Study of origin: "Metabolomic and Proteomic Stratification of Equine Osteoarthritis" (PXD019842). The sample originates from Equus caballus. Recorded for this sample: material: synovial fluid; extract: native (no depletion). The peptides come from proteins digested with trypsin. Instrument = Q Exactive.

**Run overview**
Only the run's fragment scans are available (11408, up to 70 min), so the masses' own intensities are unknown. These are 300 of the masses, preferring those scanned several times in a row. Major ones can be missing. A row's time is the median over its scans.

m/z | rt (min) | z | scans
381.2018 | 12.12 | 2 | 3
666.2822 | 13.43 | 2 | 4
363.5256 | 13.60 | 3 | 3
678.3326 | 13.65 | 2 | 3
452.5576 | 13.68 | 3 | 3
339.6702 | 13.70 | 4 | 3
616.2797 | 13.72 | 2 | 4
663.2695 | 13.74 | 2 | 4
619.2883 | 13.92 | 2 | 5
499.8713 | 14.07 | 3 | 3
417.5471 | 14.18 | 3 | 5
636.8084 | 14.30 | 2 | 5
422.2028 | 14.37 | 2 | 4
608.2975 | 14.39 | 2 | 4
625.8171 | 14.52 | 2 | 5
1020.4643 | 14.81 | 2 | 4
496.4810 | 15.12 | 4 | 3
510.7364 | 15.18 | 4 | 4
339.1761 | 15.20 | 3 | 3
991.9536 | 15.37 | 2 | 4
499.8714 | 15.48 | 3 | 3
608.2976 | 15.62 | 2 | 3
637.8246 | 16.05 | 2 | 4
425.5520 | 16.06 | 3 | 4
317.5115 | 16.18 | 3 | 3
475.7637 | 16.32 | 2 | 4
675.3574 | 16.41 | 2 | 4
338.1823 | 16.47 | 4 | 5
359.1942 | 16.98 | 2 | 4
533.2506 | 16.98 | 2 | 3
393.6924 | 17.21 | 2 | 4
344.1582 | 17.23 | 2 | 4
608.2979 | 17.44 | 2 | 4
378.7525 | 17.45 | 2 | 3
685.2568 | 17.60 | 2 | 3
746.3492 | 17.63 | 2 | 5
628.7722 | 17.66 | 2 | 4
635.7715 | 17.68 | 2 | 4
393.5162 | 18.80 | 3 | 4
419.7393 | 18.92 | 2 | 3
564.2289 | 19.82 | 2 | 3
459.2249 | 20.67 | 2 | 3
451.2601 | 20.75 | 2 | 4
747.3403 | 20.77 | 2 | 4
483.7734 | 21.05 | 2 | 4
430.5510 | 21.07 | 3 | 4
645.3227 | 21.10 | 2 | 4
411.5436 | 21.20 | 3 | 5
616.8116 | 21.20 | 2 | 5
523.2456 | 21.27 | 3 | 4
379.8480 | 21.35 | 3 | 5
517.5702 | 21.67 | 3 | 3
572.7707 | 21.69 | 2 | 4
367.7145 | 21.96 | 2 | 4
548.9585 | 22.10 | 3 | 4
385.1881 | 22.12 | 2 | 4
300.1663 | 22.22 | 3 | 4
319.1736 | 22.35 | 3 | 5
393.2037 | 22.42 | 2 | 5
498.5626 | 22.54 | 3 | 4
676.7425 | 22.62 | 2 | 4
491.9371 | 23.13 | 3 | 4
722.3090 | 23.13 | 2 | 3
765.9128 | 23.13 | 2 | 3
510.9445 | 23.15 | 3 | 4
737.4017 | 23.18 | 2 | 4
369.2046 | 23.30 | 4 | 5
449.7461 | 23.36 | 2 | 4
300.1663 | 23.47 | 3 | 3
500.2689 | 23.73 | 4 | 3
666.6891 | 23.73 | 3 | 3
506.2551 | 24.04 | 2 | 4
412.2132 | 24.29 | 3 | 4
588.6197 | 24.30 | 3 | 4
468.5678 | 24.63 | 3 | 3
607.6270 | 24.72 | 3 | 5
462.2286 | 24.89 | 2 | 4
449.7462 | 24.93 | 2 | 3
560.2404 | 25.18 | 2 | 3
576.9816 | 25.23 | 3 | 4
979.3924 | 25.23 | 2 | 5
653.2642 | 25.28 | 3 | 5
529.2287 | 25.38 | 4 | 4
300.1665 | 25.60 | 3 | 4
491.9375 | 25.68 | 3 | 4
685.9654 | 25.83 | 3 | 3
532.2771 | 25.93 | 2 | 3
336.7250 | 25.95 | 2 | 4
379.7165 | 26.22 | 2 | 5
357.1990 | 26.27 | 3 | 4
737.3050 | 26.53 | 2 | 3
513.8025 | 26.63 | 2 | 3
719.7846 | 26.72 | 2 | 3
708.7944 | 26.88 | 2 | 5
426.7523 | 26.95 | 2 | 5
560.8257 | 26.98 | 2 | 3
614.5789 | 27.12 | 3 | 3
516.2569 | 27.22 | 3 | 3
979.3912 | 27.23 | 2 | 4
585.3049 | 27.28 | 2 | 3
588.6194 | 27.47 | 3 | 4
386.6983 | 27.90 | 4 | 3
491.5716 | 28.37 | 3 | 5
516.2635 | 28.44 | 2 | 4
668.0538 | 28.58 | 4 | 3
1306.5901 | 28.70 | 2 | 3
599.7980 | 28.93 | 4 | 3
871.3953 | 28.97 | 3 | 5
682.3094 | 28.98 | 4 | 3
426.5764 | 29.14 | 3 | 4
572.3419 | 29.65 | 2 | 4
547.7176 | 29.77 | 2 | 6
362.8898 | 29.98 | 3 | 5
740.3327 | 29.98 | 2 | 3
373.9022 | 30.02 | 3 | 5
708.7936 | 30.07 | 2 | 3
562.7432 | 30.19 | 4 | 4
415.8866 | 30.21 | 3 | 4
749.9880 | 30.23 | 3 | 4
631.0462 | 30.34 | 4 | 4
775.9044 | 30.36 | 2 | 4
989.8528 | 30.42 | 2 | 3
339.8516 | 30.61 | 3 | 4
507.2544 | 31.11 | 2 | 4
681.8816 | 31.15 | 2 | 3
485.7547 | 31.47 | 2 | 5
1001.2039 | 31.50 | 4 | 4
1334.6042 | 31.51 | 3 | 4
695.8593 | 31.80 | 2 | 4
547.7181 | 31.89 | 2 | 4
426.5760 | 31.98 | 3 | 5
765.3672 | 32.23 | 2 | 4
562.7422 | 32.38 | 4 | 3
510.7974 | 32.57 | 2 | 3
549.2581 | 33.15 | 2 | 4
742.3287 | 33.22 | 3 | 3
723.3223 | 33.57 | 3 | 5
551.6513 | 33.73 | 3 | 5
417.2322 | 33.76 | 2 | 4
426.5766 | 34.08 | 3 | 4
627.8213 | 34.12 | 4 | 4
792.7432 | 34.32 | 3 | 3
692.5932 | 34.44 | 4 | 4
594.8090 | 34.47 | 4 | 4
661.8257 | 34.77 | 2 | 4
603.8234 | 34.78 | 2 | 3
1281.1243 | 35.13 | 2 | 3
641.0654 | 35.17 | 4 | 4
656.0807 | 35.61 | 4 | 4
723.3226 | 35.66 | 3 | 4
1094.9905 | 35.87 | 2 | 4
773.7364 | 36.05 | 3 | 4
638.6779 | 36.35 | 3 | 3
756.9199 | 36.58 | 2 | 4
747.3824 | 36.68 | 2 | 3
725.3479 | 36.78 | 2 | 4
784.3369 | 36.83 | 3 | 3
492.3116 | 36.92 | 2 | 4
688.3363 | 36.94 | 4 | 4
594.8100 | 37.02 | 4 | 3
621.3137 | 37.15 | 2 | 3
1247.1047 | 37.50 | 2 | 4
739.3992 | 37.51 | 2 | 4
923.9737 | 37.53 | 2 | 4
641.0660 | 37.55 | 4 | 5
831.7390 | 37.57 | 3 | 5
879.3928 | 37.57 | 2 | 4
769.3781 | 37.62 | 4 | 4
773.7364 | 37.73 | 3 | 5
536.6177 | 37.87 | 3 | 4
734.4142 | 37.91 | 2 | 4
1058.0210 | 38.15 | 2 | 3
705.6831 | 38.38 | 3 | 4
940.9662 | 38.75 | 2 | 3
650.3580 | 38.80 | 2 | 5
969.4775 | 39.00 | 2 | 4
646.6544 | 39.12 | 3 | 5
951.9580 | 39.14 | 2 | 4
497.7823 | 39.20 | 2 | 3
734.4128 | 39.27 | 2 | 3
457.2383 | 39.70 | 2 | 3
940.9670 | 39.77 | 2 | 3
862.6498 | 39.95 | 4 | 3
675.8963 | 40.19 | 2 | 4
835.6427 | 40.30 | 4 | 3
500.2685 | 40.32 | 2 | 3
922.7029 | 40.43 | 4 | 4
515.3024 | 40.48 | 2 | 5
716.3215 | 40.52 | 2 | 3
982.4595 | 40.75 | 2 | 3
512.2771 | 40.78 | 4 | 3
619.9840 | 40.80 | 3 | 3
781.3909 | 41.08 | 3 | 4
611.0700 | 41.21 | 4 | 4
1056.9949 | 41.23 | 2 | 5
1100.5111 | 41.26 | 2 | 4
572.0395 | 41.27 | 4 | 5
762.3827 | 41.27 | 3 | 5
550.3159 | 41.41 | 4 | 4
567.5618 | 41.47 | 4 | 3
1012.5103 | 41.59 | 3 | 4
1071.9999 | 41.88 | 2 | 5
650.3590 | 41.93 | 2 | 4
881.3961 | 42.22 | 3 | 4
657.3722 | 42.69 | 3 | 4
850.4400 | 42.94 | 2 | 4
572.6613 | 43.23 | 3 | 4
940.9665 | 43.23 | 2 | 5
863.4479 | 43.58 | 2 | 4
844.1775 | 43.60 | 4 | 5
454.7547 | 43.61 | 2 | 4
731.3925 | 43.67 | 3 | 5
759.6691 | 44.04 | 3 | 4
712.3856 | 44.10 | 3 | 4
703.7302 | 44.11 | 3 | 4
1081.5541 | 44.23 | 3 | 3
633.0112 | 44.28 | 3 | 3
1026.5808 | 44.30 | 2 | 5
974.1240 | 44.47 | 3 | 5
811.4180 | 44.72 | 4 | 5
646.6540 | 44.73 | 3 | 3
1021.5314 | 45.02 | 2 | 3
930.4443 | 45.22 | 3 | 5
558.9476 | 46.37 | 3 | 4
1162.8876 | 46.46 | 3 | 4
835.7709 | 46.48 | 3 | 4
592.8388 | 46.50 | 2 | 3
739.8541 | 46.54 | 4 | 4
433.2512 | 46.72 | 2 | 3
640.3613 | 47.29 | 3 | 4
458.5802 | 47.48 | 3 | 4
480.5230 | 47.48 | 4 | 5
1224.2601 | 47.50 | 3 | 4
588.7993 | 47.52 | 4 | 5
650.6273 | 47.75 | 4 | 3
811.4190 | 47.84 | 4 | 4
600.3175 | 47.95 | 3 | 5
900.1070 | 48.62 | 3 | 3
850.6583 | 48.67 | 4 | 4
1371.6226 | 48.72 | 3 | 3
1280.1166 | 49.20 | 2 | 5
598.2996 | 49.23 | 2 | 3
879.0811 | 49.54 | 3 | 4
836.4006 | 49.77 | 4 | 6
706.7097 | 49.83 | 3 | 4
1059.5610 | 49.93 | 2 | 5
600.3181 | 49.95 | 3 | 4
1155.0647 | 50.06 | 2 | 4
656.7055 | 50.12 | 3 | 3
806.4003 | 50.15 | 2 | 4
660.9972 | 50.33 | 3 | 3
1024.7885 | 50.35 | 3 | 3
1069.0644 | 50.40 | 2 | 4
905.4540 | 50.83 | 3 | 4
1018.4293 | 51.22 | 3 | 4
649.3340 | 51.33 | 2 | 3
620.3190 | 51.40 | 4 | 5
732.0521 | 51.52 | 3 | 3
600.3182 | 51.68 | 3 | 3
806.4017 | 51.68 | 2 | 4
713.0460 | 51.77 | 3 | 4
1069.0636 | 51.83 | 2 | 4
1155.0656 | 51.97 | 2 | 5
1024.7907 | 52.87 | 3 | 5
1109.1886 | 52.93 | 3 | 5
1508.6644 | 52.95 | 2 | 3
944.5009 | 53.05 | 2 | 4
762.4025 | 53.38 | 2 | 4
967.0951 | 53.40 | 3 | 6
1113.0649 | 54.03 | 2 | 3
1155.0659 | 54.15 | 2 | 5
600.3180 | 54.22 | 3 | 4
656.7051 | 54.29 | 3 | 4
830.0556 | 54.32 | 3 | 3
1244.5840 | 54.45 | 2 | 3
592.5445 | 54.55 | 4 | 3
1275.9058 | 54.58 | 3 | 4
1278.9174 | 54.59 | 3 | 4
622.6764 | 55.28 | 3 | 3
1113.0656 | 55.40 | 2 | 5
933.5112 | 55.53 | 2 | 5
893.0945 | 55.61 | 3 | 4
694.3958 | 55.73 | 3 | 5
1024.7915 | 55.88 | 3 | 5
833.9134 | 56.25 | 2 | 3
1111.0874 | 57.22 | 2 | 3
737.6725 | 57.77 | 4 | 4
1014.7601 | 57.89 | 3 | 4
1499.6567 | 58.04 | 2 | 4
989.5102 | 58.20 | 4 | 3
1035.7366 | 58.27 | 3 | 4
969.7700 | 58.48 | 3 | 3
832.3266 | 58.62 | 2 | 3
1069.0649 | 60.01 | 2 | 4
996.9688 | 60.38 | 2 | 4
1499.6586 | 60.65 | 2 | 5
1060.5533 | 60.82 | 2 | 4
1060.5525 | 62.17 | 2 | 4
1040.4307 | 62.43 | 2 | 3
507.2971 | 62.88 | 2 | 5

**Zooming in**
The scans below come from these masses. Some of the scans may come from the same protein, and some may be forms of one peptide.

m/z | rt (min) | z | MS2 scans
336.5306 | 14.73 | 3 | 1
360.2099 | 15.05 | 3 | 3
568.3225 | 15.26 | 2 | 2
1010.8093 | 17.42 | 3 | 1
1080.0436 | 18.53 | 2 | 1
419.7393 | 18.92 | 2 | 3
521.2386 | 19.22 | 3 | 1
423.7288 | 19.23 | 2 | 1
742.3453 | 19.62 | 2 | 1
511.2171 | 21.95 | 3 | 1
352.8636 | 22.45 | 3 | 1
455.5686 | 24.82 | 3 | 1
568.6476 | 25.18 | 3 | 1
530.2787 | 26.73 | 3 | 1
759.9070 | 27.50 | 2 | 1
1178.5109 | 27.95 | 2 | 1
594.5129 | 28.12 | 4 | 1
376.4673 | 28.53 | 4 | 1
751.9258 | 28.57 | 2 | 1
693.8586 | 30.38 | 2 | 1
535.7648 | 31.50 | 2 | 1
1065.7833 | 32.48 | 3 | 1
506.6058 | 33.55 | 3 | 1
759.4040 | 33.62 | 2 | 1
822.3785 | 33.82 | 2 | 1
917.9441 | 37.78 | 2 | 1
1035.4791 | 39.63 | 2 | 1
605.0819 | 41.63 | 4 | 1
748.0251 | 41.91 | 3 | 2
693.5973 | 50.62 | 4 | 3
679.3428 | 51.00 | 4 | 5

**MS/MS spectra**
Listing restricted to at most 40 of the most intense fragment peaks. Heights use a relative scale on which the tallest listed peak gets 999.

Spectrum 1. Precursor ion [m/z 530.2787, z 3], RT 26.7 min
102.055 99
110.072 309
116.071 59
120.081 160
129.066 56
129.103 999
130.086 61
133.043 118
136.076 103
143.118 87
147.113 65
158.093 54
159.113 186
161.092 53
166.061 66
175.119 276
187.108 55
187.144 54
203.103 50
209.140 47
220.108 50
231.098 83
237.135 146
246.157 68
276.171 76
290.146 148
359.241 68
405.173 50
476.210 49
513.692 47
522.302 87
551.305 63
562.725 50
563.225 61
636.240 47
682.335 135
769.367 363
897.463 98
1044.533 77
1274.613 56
Call: KSVTEFKSC[+57.0215]YLAR
P(correct): 99%
From: Serotransferrin (TF, P27425)
Annotated peaks:
- 175.119: y1
- 246.157: y2
- 359.241: y3
- 522.302: y4
- 682.335: y5
- 769.367: y6
- 897.463: y7
- 1044.533: y8
- 1274.613: y10
- 158.093: y1-NH3
- 102.055: immonium E
- 120.081: immonium F
- 133.043: immonium C(cam)
- 136.076: immonium Y

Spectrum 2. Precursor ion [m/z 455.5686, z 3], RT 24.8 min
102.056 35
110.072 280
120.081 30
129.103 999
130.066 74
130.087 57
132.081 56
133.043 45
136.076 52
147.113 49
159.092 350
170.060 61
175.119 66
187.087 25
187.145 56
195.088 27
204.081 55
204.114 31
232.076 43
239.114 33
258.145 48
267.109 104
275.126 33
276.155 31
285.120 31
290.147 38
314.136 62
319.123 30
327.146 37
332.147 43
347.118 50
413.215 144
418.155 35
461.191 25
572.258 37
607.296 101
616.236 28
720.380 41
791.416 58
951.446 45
Call: VKWC[+57.0215]AIGHHEK
P(correct): 99%
From: Serotransferrin (TF, P27425)
Annotated peaks:
- 147.113: y1
- 276.155: y2
- 413.215: y3
- 607.296: y5
- 720.380: y6
- 791.416: y7
- 951.446: y8
- 129.103: y1-H2O
- 130.087: y1-NH3
- 258.145: y2-H2O
- 332.147: internal GHH
- 418.155: internal WC[+57.0215]A
- 461.191: internal GHHE
- 102.056: immonium E
- 110.072: immonium H
- 133.043: immonium C(cam)
- 159.092: immonium W

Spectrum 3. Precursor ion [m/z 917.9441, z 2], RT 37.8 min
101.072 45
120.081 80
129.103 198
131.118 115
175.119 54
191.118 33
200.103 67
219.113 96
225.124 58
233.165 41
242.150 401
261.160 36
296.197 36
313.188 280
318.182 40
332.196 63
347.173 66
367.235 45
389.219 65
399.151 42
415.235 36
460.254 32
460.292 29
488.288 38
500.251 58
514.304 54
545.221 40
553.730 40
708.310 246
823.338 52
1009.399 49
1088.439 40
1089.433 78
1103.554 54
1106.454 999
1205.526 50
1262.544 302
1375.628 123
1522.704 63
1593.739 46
Call: LQAFLGVPGEDQGC[+57.0215]TSR
P(correct): 99%
From: Angiotensinogen (AGT, F6W4R2)
Annotated peaks:
- 175.119: y1
- 708.310: y6
- 823.338: y7
- 1009.399: y9
- 1106.454: y10
- 553.730: y10 2+
- 1205.526: y11
- 1262.544: y12
- 1375.628: y13
- 1522.704: y14
- 1593.739: y15
- 242.150: b2
- 313.188: b3
- 460.254: b4
- 1088.439: y10-H2O
- 1089.433: y10-NH3
- 545.221: y10-NH3 2+
- 225.124: b2-NH3
- 191.118: internal AF-CO
- 200.103: internal QA
- 219.113: internal AF
- 233.165: internal FL-CO
- 261.160: internal FL
- 318.182: internal FLG
- 332.196: internal AFL
- 347.173: internal QAF
- 367.235: internal LGVP
- 389.219: internal AFLG
- 399.151: internal PGED
- 101.072: immonium Q
- 120.081: immonium F

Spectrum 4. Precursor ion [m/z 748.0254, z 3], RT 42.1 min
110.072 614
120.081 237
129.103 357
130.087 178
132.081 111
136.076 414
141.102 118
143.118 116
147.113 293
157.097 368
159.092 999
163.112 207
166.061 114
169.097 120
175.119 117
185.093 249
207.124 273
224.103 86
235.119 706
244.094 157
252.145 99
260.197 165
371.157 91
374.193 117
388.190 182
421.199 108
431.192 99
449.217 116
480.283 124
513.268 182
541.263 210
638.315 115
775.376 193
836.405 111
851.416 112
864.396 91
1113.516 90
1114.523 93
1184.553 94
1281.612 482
Call: PSGEGLPHWPAFDQNEGYLK
P(correct): 99%
From: Carboxylic ester hydrolase (LOC100050685, A0A9L0SFT5)
Annotated peaks:
- 147.113: y1
- 260.197: y2
- 480.283: y4
- 1113.516: y9
- 1184.553: y10
- 1281.612: y11
- 185.093: b2
- 371.157: b4
- 541.263: b6
- 638.315: b7
- 775.376: b8
- 388.190: b8 2+
- 129.103: y1-H2O
- 130.087: y1-NH3
- 224.103: b3-H2O
- 157.097: a2
- 513.268: a6
- 141.102: internal PA-CO
- 169.097: internal PA
- 207.124: internal PH-CO
- 235.119: internal PH
- 244.094: internal DQ
- 421.199: internal PHW
- 431.192: internal PAFD
- 110.072: immonium H
- 120.081: immonium F
- 136.076: immonium Y
- 159.092: immonium W
- 1114.523: y9 isotope

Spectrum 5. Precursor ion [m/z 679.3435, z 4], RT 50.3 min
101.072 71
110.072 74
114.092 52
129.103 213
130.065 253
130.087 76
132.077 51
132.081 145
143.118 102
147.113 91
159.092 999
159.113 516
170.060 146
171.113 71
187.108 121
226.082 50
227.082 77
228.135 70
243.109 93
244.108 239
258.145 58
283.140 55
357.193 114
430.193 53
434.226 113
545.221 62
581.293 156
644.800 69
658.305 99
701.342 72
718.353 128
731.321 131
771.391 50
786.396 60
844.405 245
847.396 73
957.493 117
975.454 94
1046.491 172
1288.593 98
Call: SVDGKEDLIWGLLNQAQEHFGTEK
P(correct): 99%
From: Serotransferrin (TF, P27425)
Annotated peaks:
- 147.113: y1
- 434.226: y4
- 581.293: y5
- 718.353: y6
- 847.396: y7
- 283.140: y7 3+
- 975.454: y8
- 1046.491: y9
- 1288.593: y11
- 644.800: y11 2+
- 701.342: y12 2+
- 786.396: y14 2+
- 187.108: b2
- 731.321: b7
- 844.405: b8
- 957.493: b9
- 129.103: y1-H2O
- 130.087: y1-NH3
- 258.145: y2-H2O
- 159.113: a2
- 143.118: internal GL-CO
- 171.113: internal GL
- 228.135: internal LN
- 243.109: internal NQ
- 244.108: internal WG
- 357.193: internal IWG
- 430.193: internal DGKE
- 101.072: immonium Q
- 110.072: immonium H
- 159.092: immonium W

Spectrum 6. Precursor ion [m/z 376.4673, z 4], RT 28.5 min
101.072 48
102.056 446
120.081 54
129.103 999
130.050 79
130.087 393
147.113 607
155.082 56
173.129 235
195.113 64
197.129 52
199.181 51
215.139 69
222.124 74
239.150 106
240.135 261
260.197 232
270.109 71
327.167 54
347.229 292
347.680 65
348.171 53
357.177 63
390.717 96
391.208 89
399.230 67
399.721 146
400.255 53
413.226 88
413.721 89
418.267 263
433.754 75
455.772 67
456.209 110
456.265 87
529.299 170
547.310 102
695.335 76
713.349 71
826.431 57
Call: QKSEKELLEASLK
P(correct): 90%
From: Carboxylic ester hydrolase (LOC100050685, A0A9L0SFT5)
Annotated peaks:
- 147.113: y1
- 260.197: y2
- 347.229: y3
- 418.267: y4
- 547.310: y5
- 129.103: y1-H2O
- 130.087: y1-NH3
- 400.255: y4-H2O
- 529.299: y5-H2O
- 239.150: b2-H2O
- 240.135: b2-NH3
- 327.167: b3-NH3
- 456.209: b4-NH3
- 713.349: b6-NH3
- 357.177: b6-NH3 2+
- 826.431: b7-NH3
- 413.226: b7-H2O 2+
- 413.721: b7-NH3 2+
- 101.072: a1
- 102.056: immonium E

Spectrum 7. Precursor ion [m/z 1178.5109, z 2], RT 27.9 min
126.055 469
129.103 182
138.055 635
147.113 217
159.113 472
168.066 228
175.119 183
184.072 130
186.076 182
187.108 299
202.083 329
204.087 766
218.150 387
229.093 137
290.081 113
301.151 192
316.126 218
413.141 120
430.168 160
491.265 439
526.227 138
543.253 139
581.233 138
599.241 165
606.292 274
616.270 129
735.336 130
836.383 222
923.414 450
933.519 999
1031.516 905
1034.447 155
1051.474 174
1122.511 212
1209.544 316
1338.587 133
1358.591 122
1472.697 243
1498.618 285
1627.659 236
Call: SVNSGGNIEC[+57.0215]ESAQSTEDC[+57.0215]IAK
P(correct): 99%
From: Serotransferrin (TF, P27425)
Annotated peaks:
- 147.113: y1
- 218.150: y2
- 491.265: y4
- 606.292: y5
- 735.336: y6
- 836.383: y7
- 923.414: y8
- 1051.474: y9
- 1122.511: y10
- 1209.544: y11
- 1338.587: y12
- 1498.618: y13
- 1627.659: y14
- 187.108: b2
- 301.151: b3
- 616.270: b7
- 129.103: y1-H2O
- 1034.447: y9-NH3
- 599.241: b7-NH3
- 159.113: a2
- 184.072: internal NS-H2O
- 202.083: internal NS
- 229.093: internal GGN
- 290.081: internal EC[+57.0215]
- 316.126: internal NSGG

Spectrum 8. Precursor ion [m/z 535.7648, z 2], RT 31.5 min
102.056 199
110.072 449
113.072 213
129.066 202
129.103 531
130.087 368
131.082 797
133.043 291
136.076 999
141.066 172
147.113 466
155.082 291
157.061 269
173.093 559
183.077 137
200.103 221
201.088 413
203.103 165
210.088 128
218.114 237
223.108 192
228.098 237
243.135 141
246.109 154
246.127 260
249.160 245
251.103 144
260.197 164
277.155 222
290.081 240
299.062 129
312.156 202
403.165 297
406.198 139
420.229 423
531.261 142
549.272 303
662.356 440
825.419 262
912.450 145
Call: [+57.0215]-TSYLEC[+57.0215]IK
P(correct): 90%
From: Serotransferrin (TF, P27425)
Annotated peaks:
- 147.113: y1
- 260.197: y2
- 420.229: y3
- 549.272: y4
- 662.356: y5
- 825.419: y6
- 912.450: y7
- 246.109: b2
- 129.103: y1-H2O
- 130.087: y1-NH3
- 531.261: y4-H2O
- 228.098: b2-H2O
- 131.082: a1
- 218.114: a2
- 223.108: internal SY-CO
- 243.135: internal LE
- 249.160: internal YL-CO
- 251.103: internal SY
- 277.155: internal YL
- 290.081: internal EC[+57.0215]
- 403.165: internal LEC[+57.0215]
- 406.198: internal YLE
- 102.056: immonium E
- 133.043: immonium C(cam)
- 136.076: immonium Y

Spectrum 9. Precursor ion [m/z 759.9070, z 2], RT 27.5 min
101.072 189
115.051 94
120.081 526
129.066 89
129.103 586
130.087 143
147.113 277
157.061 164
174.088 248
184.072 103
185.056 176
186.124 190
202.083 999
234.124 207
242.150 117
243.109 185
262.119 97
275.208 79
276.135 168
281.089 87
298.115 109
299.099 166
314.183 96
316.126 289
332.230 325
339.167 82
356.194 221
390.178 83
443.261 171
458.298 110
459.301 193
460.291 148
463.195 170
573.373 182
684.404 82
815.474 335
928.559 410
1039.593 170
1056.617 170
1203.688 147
Call: NSNFQLNQLQGKK
P(correct): 99%
From: Serotransferrin (TF, P27425)
Annotated peaks:
- 147.113: y1
- 275.208: y2
- 332.230: y3
- 460.291: y4
- 573.373: y5
- 815.474: y7
- 928.559: y8
- 1056.617: y9
- 1203.688: y10
- 202.083: b2
- 316.126: b3
- 463.195: b4
- 129.103: y1-H2O
- 130.087: y1-NH3
- 443.261: y4-NH3
- 684.404: y6-NH3
- 1039.593: y9-NH3
- 184.072: b2-H2O
- 185.056: b2-NH3
- 298.115: b3-H2O
- 299.099: b3-NH3
- 174.088: a2
- 186.124: internal GK
- 234.124: internal NF-CO
- 242.150: internal QL
- 243.109: internal NQ
- 262.119: internal NF
- 276.135: internal FQ
- 314.183: internal QGK
- 356.194: internal QLN
- 390.178: internal NFQ
- 101.072: immonium Q
- 120.081: immonium F

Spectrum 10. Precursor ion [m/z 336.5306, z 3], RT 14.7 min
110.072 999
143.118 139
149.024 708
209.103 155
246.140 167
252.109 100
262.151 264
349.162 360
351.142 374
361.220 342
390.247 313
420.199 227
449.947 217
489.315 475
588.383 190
Call: PNHAVVSRK
P(correct): 99%
From: Serotransferrin (TF, P27425)
Annotated peaks:
- 390.247: y3
- 489.315: y4
- 588.383: y5
- 349.162: b3
- 420.199: b4
- 209.103: internal HA
- 252.109: internal NH
- 110.072: immonium H

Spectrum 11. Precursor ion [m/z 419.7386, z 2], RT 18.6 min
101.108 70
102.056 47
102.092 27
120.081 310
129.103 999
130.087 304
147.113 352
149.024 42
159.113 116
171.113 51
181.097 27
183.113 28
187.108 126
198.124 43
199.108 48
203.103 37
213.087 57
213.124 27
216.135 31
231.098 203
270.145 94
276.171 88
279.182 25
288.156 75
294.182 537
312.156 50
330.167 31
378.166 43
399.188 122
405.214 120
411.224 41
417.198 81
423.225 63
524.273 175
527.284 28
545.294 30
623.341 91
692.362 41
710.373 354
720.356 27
Against scan 1, the neutral mass is about 750.35 Da lighter. Moved by the same mass: scan 1's y7 to 147.113 (y1 here), y8 to 294.182 (y2 here), y10 to 524.273 (y4 here).
Call: KSVTEFK
P(correct): 99%
From: Serotransferrin (TF, P27425)
Annotated peaks:
- 147.113: y1
- 294.182: y2
- 423.225: y3
- 524.273: y4
- 623.341: y5
- 710.373: y6
- 216.135: b2
- 545.294: b5
- 692.362: b6
- 129.103: y1-H2O
- 130.087: y1-NH3
- 276.171: y2-H2O
- 405.214: y3-H2O
- 198.124: b2-H2O
- 199.108: b2-NH3
- 527.284: b5-H2O
- 101.108: a1
- 411.224: precursor-NH3 2+
- 159.113: internal SV-CO
- 187.108: internal SV
- 203.103: internal TE-CO
- 213.087: internal TE-H2O
- 231.098: internal TE
- 270.145: internal SVT-H2O
- 288.156: internal SVT
- 312.156: internal VTE-H2O
- 330.167: internal VTE
- 378.166: internal TEF
- 417.198: internal SVTE
- 102.056: immonium E
- 120.081: immonium F

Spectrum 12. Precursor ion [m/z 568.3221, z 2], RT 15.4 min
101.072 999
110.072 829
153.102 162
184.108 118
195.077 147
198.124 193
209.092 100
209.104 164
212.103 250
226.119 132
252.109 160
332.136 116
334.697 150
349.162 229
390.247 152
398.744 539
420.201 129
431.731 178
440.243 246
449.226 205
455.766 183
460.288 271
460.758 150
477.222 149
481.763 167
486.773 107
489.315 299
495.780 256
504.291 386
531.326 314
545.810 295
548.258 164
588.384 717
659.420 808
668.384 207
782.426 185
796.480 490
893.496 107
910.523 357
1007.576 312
Against scan 10, the neutral mass is about 128.06 Da heavier. The peaks in common include that scan's y3, y4 and y5. Shifted by that mass: that scan's b3 to 477.222 (b4 here), b4 to 548.258 (b5 here).
Call: [+57.0215]-APNHAVVSRK
P(correct): 75%
From: Serotransferrin (TF, P27425), if the peptide is right
Annotated peaks:
- 390.247: y3
- 489.315: y4
- 588.384: y5
- 659.420: y6
- 796.480: y7
- 398.744: y7 2+
- 910.523: y8
- 455.766: y8 2+
- 1007.576: y9
- 504.291: y9 2+
- 226.119: b2
- 477.222: b4
- 548.258: b5
- 893.496: y8-NH3
- 495.780: y9-NH3 2+
- 101.072: a1
- 198.124: a2
- 449.226: a4
- 184.108: internal PN-CO
- 209.104: internal HA
- 212.103: internal PN
- 252.109: internal NH
- 349.162: internal PNH
- 420.201: internal PNHA
- 110.072: immonium H

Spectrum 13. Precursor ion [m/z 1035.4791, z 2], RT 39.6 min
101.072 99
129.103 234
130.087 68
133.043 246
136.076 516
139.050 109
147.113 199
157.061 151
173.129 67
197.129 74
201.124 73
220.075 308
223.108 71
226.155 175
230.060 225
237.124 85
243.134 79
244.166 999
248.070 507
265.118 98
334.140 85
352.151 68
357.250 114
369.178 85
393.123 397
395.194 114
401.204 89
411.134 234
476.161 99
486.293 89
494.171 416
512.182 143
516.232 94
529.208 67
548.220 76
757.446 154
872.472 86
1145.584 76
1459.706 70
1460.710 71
Call: C[+57.0215]SYTVDAQC[+57.0215]IDGTIEIPK
P(correct): 99%
From: Beta-2-glycoprotein 1 (APOH, F6Z041)
Annotated peaks:
- 147.113: y1
- 244.166: y2
- 357.250: y3
- 486.293: y4
- 757.446: y7
- 872.472: y8
- 1145.584: y10
- 1459.706: y13
- 248.070: b2
- 411.134: b3
- 512.182: b4
- 129.103: y1-H2O
- 130.087: y1-NH3
- 226.155: y2-H2O
- 230.060: b2-H2O
- 393.123: b3-H2O
- 494.171: b4-H2O
- 133.043: a1
- 220.075: a2
- 173.129: internal TV-CO
- 201.124: internal TV
- 237.124: internal YT-CO
- 243.134: internal IE
- 265.118: internal YT
- 334.140: internal SYT-H2O
- 352.151: internal SYT
- 401.204: internal GTIE
- 101.072: immonium Q
- 136.076: immonium Y
- 1460.710: y13 isotope

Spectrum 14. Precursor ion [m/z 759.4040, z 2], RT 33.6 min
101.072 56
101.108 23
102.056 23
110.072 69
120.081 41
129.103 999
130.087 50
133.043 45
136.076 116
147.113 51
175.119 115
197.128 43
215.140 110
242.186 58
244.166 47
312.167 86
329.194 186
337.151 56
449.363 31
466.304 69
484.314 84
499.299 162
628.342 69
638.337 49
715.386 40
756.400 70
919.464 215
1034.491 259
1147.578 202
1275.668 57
Call: ELKLDYQEGLPGR
P(correct): 99%
From: Inter-alpha-trypsin inhibitor heavy chain 4 (ITIH4, A0A3Q2H3F6)
Annotated peaks:
- 175.119: y1
- 329.194: y3
- 499.299: y5
- 628.342: y6
- 756.400: y7
- 919.464: y8
- 1034.491: y9
- 1147.578: y10
- 1275.668: y11
- 638.337: y11 2+
- 484.314: b4
- 312.167: y3-NH3
- 466.304: b4-H2O
- 102.056: a1
- 215.140: a2
- 242.186: internal LK
- 101.072: immonium Q
- 101.108: immonium K
- 136.076: immonium Y

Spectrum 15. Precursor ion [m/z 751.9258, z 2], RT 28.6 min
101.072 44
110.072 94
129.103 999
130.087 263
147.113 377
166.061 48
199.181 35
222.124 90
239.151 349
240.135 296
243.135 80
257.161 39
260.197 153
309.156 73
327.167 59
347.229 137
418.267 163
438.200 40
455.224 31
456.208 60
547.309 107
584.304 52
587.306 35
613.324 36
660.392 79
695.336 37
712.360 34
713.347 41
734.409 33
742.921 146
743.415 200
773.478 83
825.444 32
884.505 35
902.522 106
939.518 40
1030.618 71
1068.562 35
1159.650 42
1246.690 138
Same neutral mass as scan 6, in a different charge state and at about the same time. Shared peaks include scan 6's y1, y2, y3, y4 and y5.
Call: QKSEKELLEASLK
P(correct): 99%
From: Carboxylic ester hydrolase (LOC100050685, A0A9L0SFT5)
Annotated peaks:
- 147.113: y1
- 260.197: y2
- 347.229: y3
- 418.267: y4
- 547.309: y5
- 660.392: y6
- 773.478: y7
- 902.522: y8
- 1030.618: y9
- 1159.650: y10
- 1246.690: y11
- 257.161: b2
- 129.103: y1-H2O
- 130.087: y1-NH3
- 884.505: y8-H2O
- 239.151: b2-H2O
- 240.135: b2-NH3
- 327.167: b3-NH3
- 455.224: b4-H2O
- 456.208: b4-NH3
- 584.304: b5-NH3
- 712.360: b6-H2O
- 713.347: b6-NH3
- 825.444: b7-H2O
- 939.518: b8-NH3
- 1068.562: b9-NH3
- 613.324: b11-H2O 2+
- 101.072: a1
- 742.921: precursor-H2O 2+
- 743.415: precursor-NH3 2+
- 243.135: internal EL

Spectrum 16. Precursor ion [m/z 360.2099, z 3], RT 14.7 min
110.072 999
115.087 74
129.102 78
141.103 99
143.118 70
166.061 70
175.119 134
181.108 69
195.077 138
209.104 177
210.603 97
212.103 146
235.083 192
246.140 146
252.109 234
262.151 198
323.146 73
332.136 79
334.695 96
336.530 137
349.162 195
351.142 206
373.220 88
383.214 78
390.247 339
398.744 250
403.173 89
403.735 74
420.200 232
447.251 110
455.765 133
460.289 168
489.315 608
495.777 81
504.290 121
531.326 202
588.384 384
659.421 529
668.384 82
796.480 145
Compared with scan 10, this peptide measures about 71.04 Da heavier. Shared peaks include scan 10's y3, y4 and y5. Moved by the same mass: that scan's b3 to 420.200 (b4 here).
Call: APNHAVVSRK
P(correct): 99%
From: Serotransferrin (TF, P27425)
Annotated peaks:
- 390.247: y3
- 489.315: y4
- 588.384: y5
- 659.421: y6
- 796.480: y7
- 398.744: y7 2+
- 455.765: y8 2+
- 504.290: y9 2+
- 336.530: y9 3+
- 420.200: b4
- 210.603: b4 2+
- 129.102: y1-H2O
- 373.220: y3-NH3
- 447.251: y8-NH3 2+
- 495.777: y9-NH3 2+
- 403.173: b4-NH3
- 141.103: a2
- 181.108: internal HA-CO
- 209.104: internal HA
- 212.103: internal PN
- 252.109: internal NH
- 323.146: internal NHA
- 349.162: internal PNH
- 110.072: immonium H

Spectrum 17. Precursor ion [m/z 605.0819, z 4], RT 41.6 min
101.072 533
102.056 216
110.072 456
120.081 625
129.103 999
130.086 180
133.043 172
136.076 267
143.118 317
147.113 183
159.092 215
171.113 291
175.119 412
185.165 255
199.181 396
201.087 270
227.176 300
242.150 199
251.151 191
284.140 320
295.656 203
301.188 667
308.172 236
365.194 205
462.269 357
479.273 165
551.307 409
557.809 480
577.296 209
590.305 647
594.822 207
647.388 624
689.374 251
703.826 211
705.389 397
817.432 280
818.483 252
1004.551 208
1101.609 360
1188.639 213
Call: LHGGPQVQLVAESPWLKDSLSR
P(correct): 99%
From: C4a anaphylatoxin (LOC100059239, A0A9L0R7H5)
Annotated peaks:
- 175.119: y1
- 462.269: y4
- 577.296: y5
- 705.389: y6
- 1004.551: y8
- 1101.609: y9
- 551.307: y9 2+
- 1188.639: y10
- 594.822: y10 2+
- 251.151: b2
- 308.172: b3
- 365.194: b4
- 590.305: b6
- 295.656: b6 2+
- 689.374: b7
- 817.432: b8
- 143.118: internal VA-CO
- 171.113: internal VA
- 201.087: internal AE
- 242.150: internal QL
- 284.140: internal PW
- 101.072: immonium Q
- 102.056: immonium E
- 110.072: immonium H
- 159.092: immonium W

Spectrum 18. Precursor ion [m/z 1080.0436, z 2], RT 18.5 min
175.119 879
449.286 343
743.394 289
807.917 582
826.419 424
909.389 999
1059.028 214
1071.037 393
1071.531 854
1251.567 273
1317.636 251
Call: unassigned

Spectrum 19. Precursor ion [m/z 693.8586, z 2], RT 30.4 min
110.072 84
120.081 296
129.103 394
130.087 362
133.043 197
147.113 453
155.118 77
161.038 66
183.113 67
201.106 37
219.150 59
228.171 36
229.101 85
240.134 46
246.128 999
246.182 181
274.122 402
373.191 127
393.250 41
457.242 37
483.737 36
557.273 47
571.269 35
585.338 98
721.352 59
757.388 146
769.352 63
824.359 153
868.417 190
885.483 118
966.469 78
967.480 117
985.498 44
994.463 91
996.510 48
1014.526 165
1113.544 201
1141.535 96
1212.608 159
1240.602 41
Call: C[+57.0215]LVEKGDVAFVK with a sodium ion in place of a proton (+21.982 Da) (unlocalised)
P(correct): 90%
From: Serotransferrin (TF, P27425)
Annotated peaks:
- 147.113: y1
- 246.182: y2
- 393.250: y3
- 757.388: y7
- 885.483: y8
- 1014.526: y9
- 274.122: b2
- 373.191: b3
- 824.359: b7
- 994.463: b9
- 1141.535: b10
- 571.269: b10 2+
- 1240.602: b11
- 129.103: y1-H2O
- 130.087: y1-NH3
- 228.171: y2-H2O
- 996.510: y9-H2O
- 133.043: a1
- 246.128: a2
- 966.469: a9
- 1113.544: a10
- 1212.608: a11
- 120.081: immonium F

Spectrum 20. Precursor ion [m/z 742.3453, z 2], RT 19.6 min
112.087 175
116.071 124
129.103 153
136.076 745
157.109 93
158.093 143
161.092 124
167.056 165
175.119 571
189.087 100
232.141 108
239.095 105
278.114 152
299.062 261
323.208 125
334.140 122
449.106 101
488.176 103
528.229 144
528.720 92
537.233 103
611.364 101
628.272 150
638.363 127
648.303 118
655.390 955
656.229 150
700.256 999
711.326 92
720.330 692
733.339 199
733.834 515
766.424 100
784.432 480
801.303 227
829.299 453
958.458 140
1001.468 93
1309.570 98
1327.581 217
Call: TSYNPDEPPKTGR and a sodium ion in place of a proton (+21.982 Da), position not fixed by the fragments
P(correct): 40%
From: Fibrinogen gamma chain (FGG, F6W2Y1), if the peptide is right
Annotated peaks:
- 175.119: y1
- 232.141: y2
- 655.390: y6
- 784.432: y7
- 648.303: y11 2+
- 189.087: b2
- 700.256: b6
- 829.299: b7
- 1309.570: b12
- 157.109: y1-H2O
- 158.093: y1-NH3
- 638.363: y6-NH3
- 766.424: y7-H2O
- 1001.468: y9-NH3
- 334.140: b3-H2O
- 161.092: a2
- 801.303: a7
- 733.339: precursor-H2O 2+
- 733.834: precursor-NH3 2+
- 278.114: internal YN
- 323.208: internal PPK
- 112.087: immonium R-NH3
- 136.076: immonium Y

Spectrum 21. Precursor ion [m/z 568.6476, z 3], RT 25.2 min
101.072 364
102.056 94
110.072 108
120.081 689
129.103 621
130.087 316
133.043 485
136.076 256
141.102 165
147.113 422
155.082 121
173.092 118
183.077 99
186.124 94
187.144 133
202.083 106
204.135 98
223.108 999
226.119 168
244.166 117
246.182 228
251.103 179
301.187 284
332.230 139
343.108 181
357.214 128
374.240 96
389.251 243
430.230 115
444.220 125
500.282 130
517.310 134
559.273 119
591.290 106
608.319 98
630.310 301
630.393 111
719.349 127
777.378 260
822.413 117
Call: KNSNFQLNQLQGK[+57.0215]K
P(correct): 70%
From: Serotransferrin (TF, P27425), if the peptide is right
Annotated peaks:
- 147.113: y1
- 332.230: y2
- 389.251: y3
- 517.310: y4
- 630.393: y5
- 444.220: b4
- 591.290: b5
- 719.349: b6
- 129.103: y1-H2O
- 130.087: y1-NH3
- 500.282: y4-NH3
- 226.119: b2-NH3
- 101.072: immonium Q
- 120.081: immonium F

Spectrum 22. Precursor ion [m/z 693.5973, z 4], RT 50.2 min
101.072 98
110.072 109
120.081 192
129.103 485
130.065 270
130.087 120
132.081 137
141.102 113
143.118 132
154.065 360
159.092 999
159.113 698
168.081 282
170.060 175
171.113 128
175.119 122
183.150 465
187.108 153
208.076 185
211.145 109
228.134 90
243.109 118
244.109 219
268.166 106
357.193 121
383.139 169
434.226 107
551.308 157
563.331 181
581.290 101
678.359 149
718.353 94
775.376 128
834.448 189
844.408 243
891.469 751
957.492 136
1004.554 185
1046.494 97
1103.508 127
Call: SVDGKEDLIWGLLNQAQEH[+57.0215]FGTEK
P(correct): 25%
Other possibilities: SVDGKEDLIWGLLNQAQE[+57.0215]HFGTEK (prob. 5%)
Same sequence; the site is what is uncertain.
From: Serotransferrin (TF, P27425), if the peptide is right
Annotated peaks (top candidate):
- 434.226: y4
- 581.290: y5
- 775.376: y6
- 1103.508: y9
- 187.108: b2
- 844.408: b8
- 957.492: b9
- 129.103: y1-H2O
- 130.087: y1-NH3
- 159.113: a2
- 357.193: internal IWG
- 101.072: immonium Q
- 110.072: immonium H
- 120.081: immonium F
- 159.092: immonium W

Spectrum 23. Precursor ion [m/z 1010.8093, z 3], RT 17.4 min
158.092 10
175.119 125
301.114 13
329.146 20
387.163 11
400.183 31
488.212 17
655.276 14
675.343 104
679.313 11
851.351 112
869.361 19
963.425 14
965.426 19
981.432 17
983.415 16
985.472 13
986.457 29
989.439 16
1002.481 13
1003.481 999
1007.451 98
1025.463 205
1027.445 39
Call: no peptide assigned

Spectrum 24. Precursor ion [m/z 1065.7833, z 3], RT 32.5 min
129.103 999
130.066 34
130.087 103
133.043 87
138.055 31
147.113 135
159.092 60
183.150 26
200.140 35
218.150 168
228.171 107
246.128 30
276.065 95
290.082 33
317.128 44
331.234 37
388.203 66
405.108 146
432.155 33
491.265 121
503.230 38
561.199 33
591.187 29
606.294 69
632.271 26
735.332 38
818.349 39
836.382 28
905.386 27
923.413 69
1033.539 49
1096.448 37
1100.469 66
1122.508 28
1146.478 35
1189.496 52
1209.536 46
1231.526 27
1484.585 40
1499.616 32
Relative to scan 7, this peptide measures about 839.32 Da heavier. Shared peaks include scan 7's y2, y4, y5, y6, y7, y8, y10 and y11.
Call: VKC[+57.0215]DEWSVNSGGNIEC[+57.0215]ESAQSTEDC[+57.0215]IAK plus a sodium ion in place of a proton (+21.982 Da), site not determined
P(correct): 90%
From: Serotransferrin (TF, P27425)
Annotated peaks:
- 147.113: y1
- 218.150: y2
- 331.234: y3
- 491.265: y4
- 606.294: y5
- 735.332: y6
- 836.382: y7
- 923.413: y8
- 1122.508: y10
- 1209.536: y11
- 1096.448: y20 2+
- 1189.496: y22 2+
- 1484.585: y26 2+
- 228.171: b2
- 388.203: b3
- 503.230: b4
- 632.271: b5
- 818.349: b6
- 905.386: b7
- 129.103: y1-H2O
- 130.087: y1-NH3
- 200.140: y2-H2O
- 276.065: internal C[+57.0215]D
- 290.082: internal C[+57.0215]E
- 405.108: internal C[+57.0215]DE
- 591.187: internal C[+57.0215]DEW
- 133.043: immonium C(cam)
- 159.092: immonium W

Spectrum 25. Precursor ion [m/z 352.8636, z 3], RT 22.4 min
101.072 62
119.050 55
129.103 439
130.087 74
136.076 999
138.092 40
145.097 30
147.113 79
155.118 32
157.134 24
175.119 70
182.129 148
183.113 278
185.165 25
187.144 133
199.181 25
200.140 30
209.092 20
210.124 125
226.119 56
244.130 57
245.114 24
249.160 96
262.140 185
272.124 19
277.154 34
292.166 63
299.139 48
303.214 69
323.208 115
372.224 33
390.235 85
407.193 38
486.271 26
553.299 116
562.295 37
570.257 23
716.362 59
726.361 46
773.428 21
Call: QVLYYKDK
P(correct): 99%
From: Beta-2-glycoprotein 1 (APOH, F6Z041)
Annotated peaks:
- 147.113: y1
- 262.140: y2
- 390.235: y3
- 553.299: y4
- 277.154: y4 2+
- 716.362: y5
- 129.103: y1-H2O
- 130.087: y1-NH3
- 244.130: y2-H2O
- 245.114: y2-NH3
- 372.224: y3-H2O
- 210.124: b2-H2O
- 323.208: b3-H2O
- 486.271: b4-H2O
- 101.072: a1
- 200.140: a2
- 292.166: internal YK
- 407.193: internal YKD
- 570.257: internal YYKD
- 136.076: immonium Y

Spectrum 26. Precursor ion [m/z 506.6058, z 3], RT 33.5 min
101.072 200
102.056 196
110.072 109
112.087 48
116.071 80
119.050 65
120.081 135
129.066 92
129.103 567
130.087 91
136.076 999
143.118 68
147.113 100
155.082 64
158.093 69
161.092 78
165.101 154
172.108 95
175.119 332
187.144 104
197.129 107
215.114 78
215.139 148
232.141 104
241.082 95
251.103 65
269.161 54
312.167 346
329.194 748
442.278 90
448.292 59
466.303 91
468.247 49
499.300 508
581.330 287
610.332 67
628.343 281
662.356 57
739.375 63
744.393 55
The same neutral mass as scan 14, in a different charge state and at about the same time. Recurring here: scan 14's y1, y3, y5 and y6.
Call: ELKLDYQEGLPGR
P(correct): 99%
From: Inter-alpha-trypsin inhibitor heavy chain 4 (ITIH4, A0A3Q2H3F6)
Annotated peaks:
- 175.119: y1
- 232.141: y2
- 329.194: y3
- 165.101: y3 2+
- 442.278: y4
- 499.300: y5
- 628.343: y6
- 158.093: y1-NH3
- 215.114: y2-NH3
- 312.167: y3-NH3
- 610.332: y6-H2O
- 739.375: y7-NH3
- 466.303: b4-H2O
- 581.330: b5-H2O
- 744.393: b6-H2O
- 102.056: a1
- 215.139: a2
- 155.082: internal PG
- 101.072: immonium Q
- 112.087: immonium R-NH3
- 136.076: immonium Y

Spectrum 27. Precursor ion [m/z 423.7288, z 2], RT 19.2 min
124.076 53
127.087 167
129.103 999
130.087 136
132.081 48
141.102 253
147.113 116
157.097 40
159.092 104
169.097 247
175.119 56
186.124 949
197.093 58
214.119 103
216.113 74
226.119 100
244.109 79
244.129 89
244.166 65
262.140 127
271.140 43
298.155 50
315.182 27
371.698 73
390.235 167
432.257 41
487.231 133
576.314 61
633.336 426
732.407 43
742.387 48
Call: NVGWKDK
P(correct): 99%
From: Cartilage oligomeric matrix protein (COMP, F6U3D3)
Annotated peaks:
- 147.113: y1
- 262.140: y2
- 390.235: y3
- 576.314: y4
- 633.336: y5
- 732.407: y6
- 214.119: b2
- 271.140: b3
- 129.103: y1-H2O
- 130.087: y1-NH3
- 244.129: y2-H2O
- 197.093: b2-NH3
- 186.124: a2
- 157.097: internal VG
- 216.113: internal GW-CO
- 244.109: internal GW
- 315.182: internal WK
- 487.231: internal GWKD
- 159.092: immonium W

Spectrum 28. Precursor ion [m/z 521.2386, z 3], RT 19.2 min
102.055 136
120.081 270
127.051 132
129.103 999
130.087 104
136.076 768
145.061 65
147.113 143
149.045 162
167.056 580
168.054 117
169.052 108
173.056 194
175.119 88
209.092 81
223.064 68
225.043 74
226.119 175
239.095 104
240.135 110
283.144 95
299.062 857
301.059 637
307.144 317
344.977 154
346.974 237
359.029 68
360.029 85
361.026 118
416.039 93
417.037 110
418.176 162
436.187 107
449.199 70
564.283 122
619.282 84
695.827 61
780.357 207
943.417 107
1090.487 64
Call: GN[+0.9840]GNKFYSEKEC[+57.0215]K
P(correct): 98%
From: Protein AMBP (AMBP, A0A5F5PEG5)
Annotated peaks:
- 147.113: y1
- 307.144: y2
- 436.187: y3
- 564.283: y4
- 780.357: y6
- 943.417: y7
- 1090.487: y8
- 173.056: b2
- 619.282: b6
- 129.103: y1-H2O
- 130.087: y1-NH3
- 418.176: y3-H2O
- 145.061: a2
- 102.055: immonium E
- 120.081: immonium F
- 136.076: immonium Y

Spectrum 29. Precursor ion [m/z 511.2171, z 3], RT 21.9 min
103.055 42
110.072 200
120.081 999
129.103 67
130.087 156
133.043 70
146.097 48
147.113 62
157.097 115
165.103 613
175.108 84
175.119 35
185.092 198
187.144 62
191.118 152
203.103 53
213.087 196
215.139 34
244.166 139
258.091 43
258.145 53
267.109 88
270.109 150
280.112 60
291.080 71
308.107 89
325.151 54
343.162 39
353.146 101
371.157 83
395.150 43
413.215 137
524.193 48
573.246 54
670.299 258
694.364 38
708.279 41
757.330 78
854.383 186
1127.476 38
Call: FC[+57.0215]PDGTPSPC[+57.0215]HEK
P(correct): 99%
From: Cartilage oligomeric matrix protein (COMP, F6U3D3)
Annotated peaks:
- 147.113: y1
- 413.215: y3
- 573.246: y4
- 670.299: y5
- 757.330: y6
- 854.383: y7
- 1127.476: y10
- 308.107: b2
- 129.103: y1-H2O
- 130.087: y1-NH3
- 258.145: y2-H2O
- 280.112: a2
- 157.097: internal PS-CO
- 185.092: internal PS
- 213.087: internal PD
- 258.091: internal C[+57.0215]P
- 267.109: internal HE
- 270.109: internal PDG
- 343.162: internal GTPS
- 371.157: internal PDGT
- 395.150: internal PC[+57.0215]H
- 524.193: internal PC[+57.0215]HE
- 708.279: internal PSPC[+57.0215]HE
- 110.072: immonium H
- 120.081: immonium F
- 133.043: immonium C(cam)

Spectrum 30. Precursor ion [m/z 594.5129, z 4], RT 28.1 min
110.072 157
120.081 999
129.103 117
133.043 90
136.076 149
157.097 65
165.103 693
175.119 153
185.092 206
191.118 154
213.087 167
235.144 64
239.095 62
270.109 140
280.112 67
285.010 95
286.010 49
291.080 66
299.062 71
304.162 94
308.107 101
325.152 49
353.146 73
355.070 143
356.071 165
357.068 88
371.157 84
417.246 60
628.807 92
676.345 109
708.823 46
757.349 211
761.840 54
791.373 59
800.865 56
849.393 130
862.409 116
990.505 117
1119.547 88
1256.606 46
Against scan 29, the neutral mass is about 843.39 Da heavier. Recurring here: scan 29's b2. Moved by the same mass: scan 29's y1 to 990.505 (y8 here), y3 to 1256.606 (y10 here).
Call: FC[+57.0215]PDGTPSPC[+57.0215]HEKADC[+57.0215]VLER
P(correct): 99%
From: Cartilage oligomeric matrix protein (COMP, F6U3D3)
Annotated peaks:
- 175.119: y1
- 304.162: y2
- 417.246: y3
- 676.345: y5
- 791.373: y6
- 862.409: y7
- 990.505: y8
- 1119.547: y9
- 1256.606: y10
- 628.807: y10 2+
- 708.823: y11 2+
- 757.349: y12 2+
- 800.865: y13 2+
- 849.393: y14 2+
- 308.107: b2
- 280.112: a2
- 157.097: internal PS-CO
- 185.092: internal PS
- 213.087: internal PD
- 270.109: internal PDG
- 371.157: internal PDGT
- 110.072: immonium H
- 120.081: immonium F
- 133.043: immonium C(cam)

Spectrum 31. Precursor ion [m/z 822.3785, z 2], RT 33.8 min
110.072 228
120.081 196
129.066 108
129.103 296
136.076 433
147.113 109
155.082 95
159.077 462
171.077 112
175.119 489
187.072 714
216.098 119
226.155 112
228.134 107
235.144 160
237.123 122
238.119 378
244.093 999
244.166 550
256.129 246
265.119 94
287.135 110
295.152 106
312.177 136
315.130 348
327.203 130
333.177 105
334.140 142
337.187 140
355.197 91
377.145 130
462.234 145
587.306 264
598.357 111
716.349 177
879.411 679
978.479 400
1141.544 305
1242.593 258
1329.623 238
Call: DAGASTYVYEFQHR
P(correct): 99%
From: Carboxylic ester hydrolase (LOC100050685, A0A9L0SFT5)
Annotated peaks:
- 175.119: y1
- 312.177: y2
- 587.306: y4
- 716.349: y5
- 879.411: y6
- 978.479: y7
- 1141.544: y8
- 1242.593: y9
- 1329.623: y10
- 187.072: b2
- 244.093: b3
- 315.130: b4
- 295.152: y2-NH3
- 159.077: a2
- 216.098: a3
- 287.135: a4
- 129.066: internal AG
- 237.123: internal TY-CO
- 265.119: internal TY
- 110.072: immonium H
- 120.081: immonium F
- 136.076: immonium Y

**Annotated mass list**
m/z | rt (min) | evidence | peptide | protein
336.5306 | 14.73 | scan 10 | PNHAVVSRK | TF
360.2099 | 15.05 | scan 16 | APNHAVVSRK | TF
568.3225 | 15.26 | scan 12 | [+57.0215]-APNHAVVSRK (uncertain) | TF, if the peptide is right
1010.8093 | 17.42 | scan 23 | unassigned | -
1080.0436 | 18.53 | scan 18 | unassigned | -
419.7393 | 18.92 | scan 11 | KSVTEFK | TF
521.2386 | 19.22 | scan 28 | GN[+0.9840]GNKFYSEKEC[+57.0215]K | AMBP
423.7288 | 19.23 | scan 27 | NVGWKDK | COMP
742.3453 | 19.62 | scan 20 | TSYNPDEPPKTGR plus a sodium ion in place of a proton (+21.982 Da), site not determined (only a guess) | FGG, if the peptide is right
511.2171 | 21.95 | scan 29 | FC[+57.0215]PDGTPSPC[+57.0215]HEK | COMP
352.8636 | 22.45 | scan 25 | QVLYYKDK | APOH
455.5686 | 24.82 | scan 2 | VKWC[+57.0215]AIGHHEK | TF
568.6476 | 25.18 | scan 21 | KNSNFQLNQLQGK[+57.0215]K (uncertain) | TF, if the peptide is right
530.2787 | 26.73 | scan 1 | KSVTEFKSC[+57.0215]YLAR | TF
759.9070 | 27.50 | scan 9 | NSNFQLNQLQGKK | TF
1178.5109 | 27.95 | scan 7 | SVNSGGNIEC[+57.0215]ESAQSTEDC[+57.0215]IAK | TF
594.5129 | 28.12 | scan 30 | FC[+57.0215]PDGTPSPC[+57.0215]HEKADC[+57.0215]VLER | COMP
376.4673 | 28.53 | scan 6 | QKSEKELLEASLK | Carboxylic ester hydrolase (A0A9L0SFT5)
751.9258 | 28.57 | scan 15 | QKSEKELLEASLK | Carboxylic ester hydrolase (A0A9L0SFT5)
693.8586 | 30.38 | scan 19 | C[+57.0215]LVEKGDVAFVK and a sodium ion in place of a proton (+21.982 Da), position not fixed by the fragments | TF
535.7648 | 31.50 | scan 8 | [+57.0215]-TSYLEC[+57.0215]IK | TF
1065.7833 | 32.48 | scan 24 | VKC[+57.0215]DEWSVNSGGNIEC[+57.0215]ESAQSTEDC[+57.0215]IAK and a sodium ion in place of a proton (+21.982 Da), position not fixed by the fragments | TF
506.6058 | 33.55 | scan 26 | ELKLDYQEGLPGR | ITIH4
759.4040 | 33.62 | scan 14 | ELKLDYQEGLPGR | ITIH4
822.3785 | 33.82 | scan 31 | DAGASTYVYEFQHR | Carboxylic ester hydrolase (A0A9L0SFT5)
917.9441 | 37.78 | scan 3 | LQAFLGVPGEDQGC[+57.0215]TSR | AGT
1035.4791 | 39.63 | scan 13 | C[+57.0215]SYTVDAQC[+57.0215]IDGTIEIPK | APOH
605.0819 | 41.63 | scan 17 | LHGGPQVQLVAESPWLKDSLSR | C4a anaphylatoxin (A0A9L0R7H5)
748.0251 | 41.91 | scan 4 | PSGEGLPHWPAFDQNEGYLK | Carboxylic ester hydrolase (A0A9L0SFT5)
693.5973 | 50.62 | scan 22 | SVDGKEDLIWGLLNQAQEH[+57.0215]FGTEK (only a guess) | TF, if the peptide is right
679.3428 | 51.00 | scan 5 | SVDGKEDLIWGLLNQAQEHFGTEK | TF

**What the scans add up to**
- Scans 1, 2, 5, 7, 8, 9, 10, 11, 16, 19 and 24: 11 peptides of Serotransferrin (TF, P27425). These scans cover residues 59-66, 120-132, 276-299, 363-401, 550-561 and 596-618 of its 706 residues. Scans 12, 21 and 22 may belong here too.
- Scans 4, 6, 15 and 31: 3 peptides of Carboxylic ester hydrolase (LOC100050685, A0A9L0SFT5). These scans cover residues 288-300, 425-438 and 495-514 of its 550 residues.
- Scans 13 and 25: 2 peptides of Beta-2-glycoprotein 1 (APOH, F6Z041). These scans cover residues 222-229 and 307-324 of its 345 residues.
- Scans 27, 29 and 30: 3 peptides of Cartilage oligomeric matrix protein (COMP, F6U3D3). These scans cover residues 232-251 and 677-683 of its 761 residues.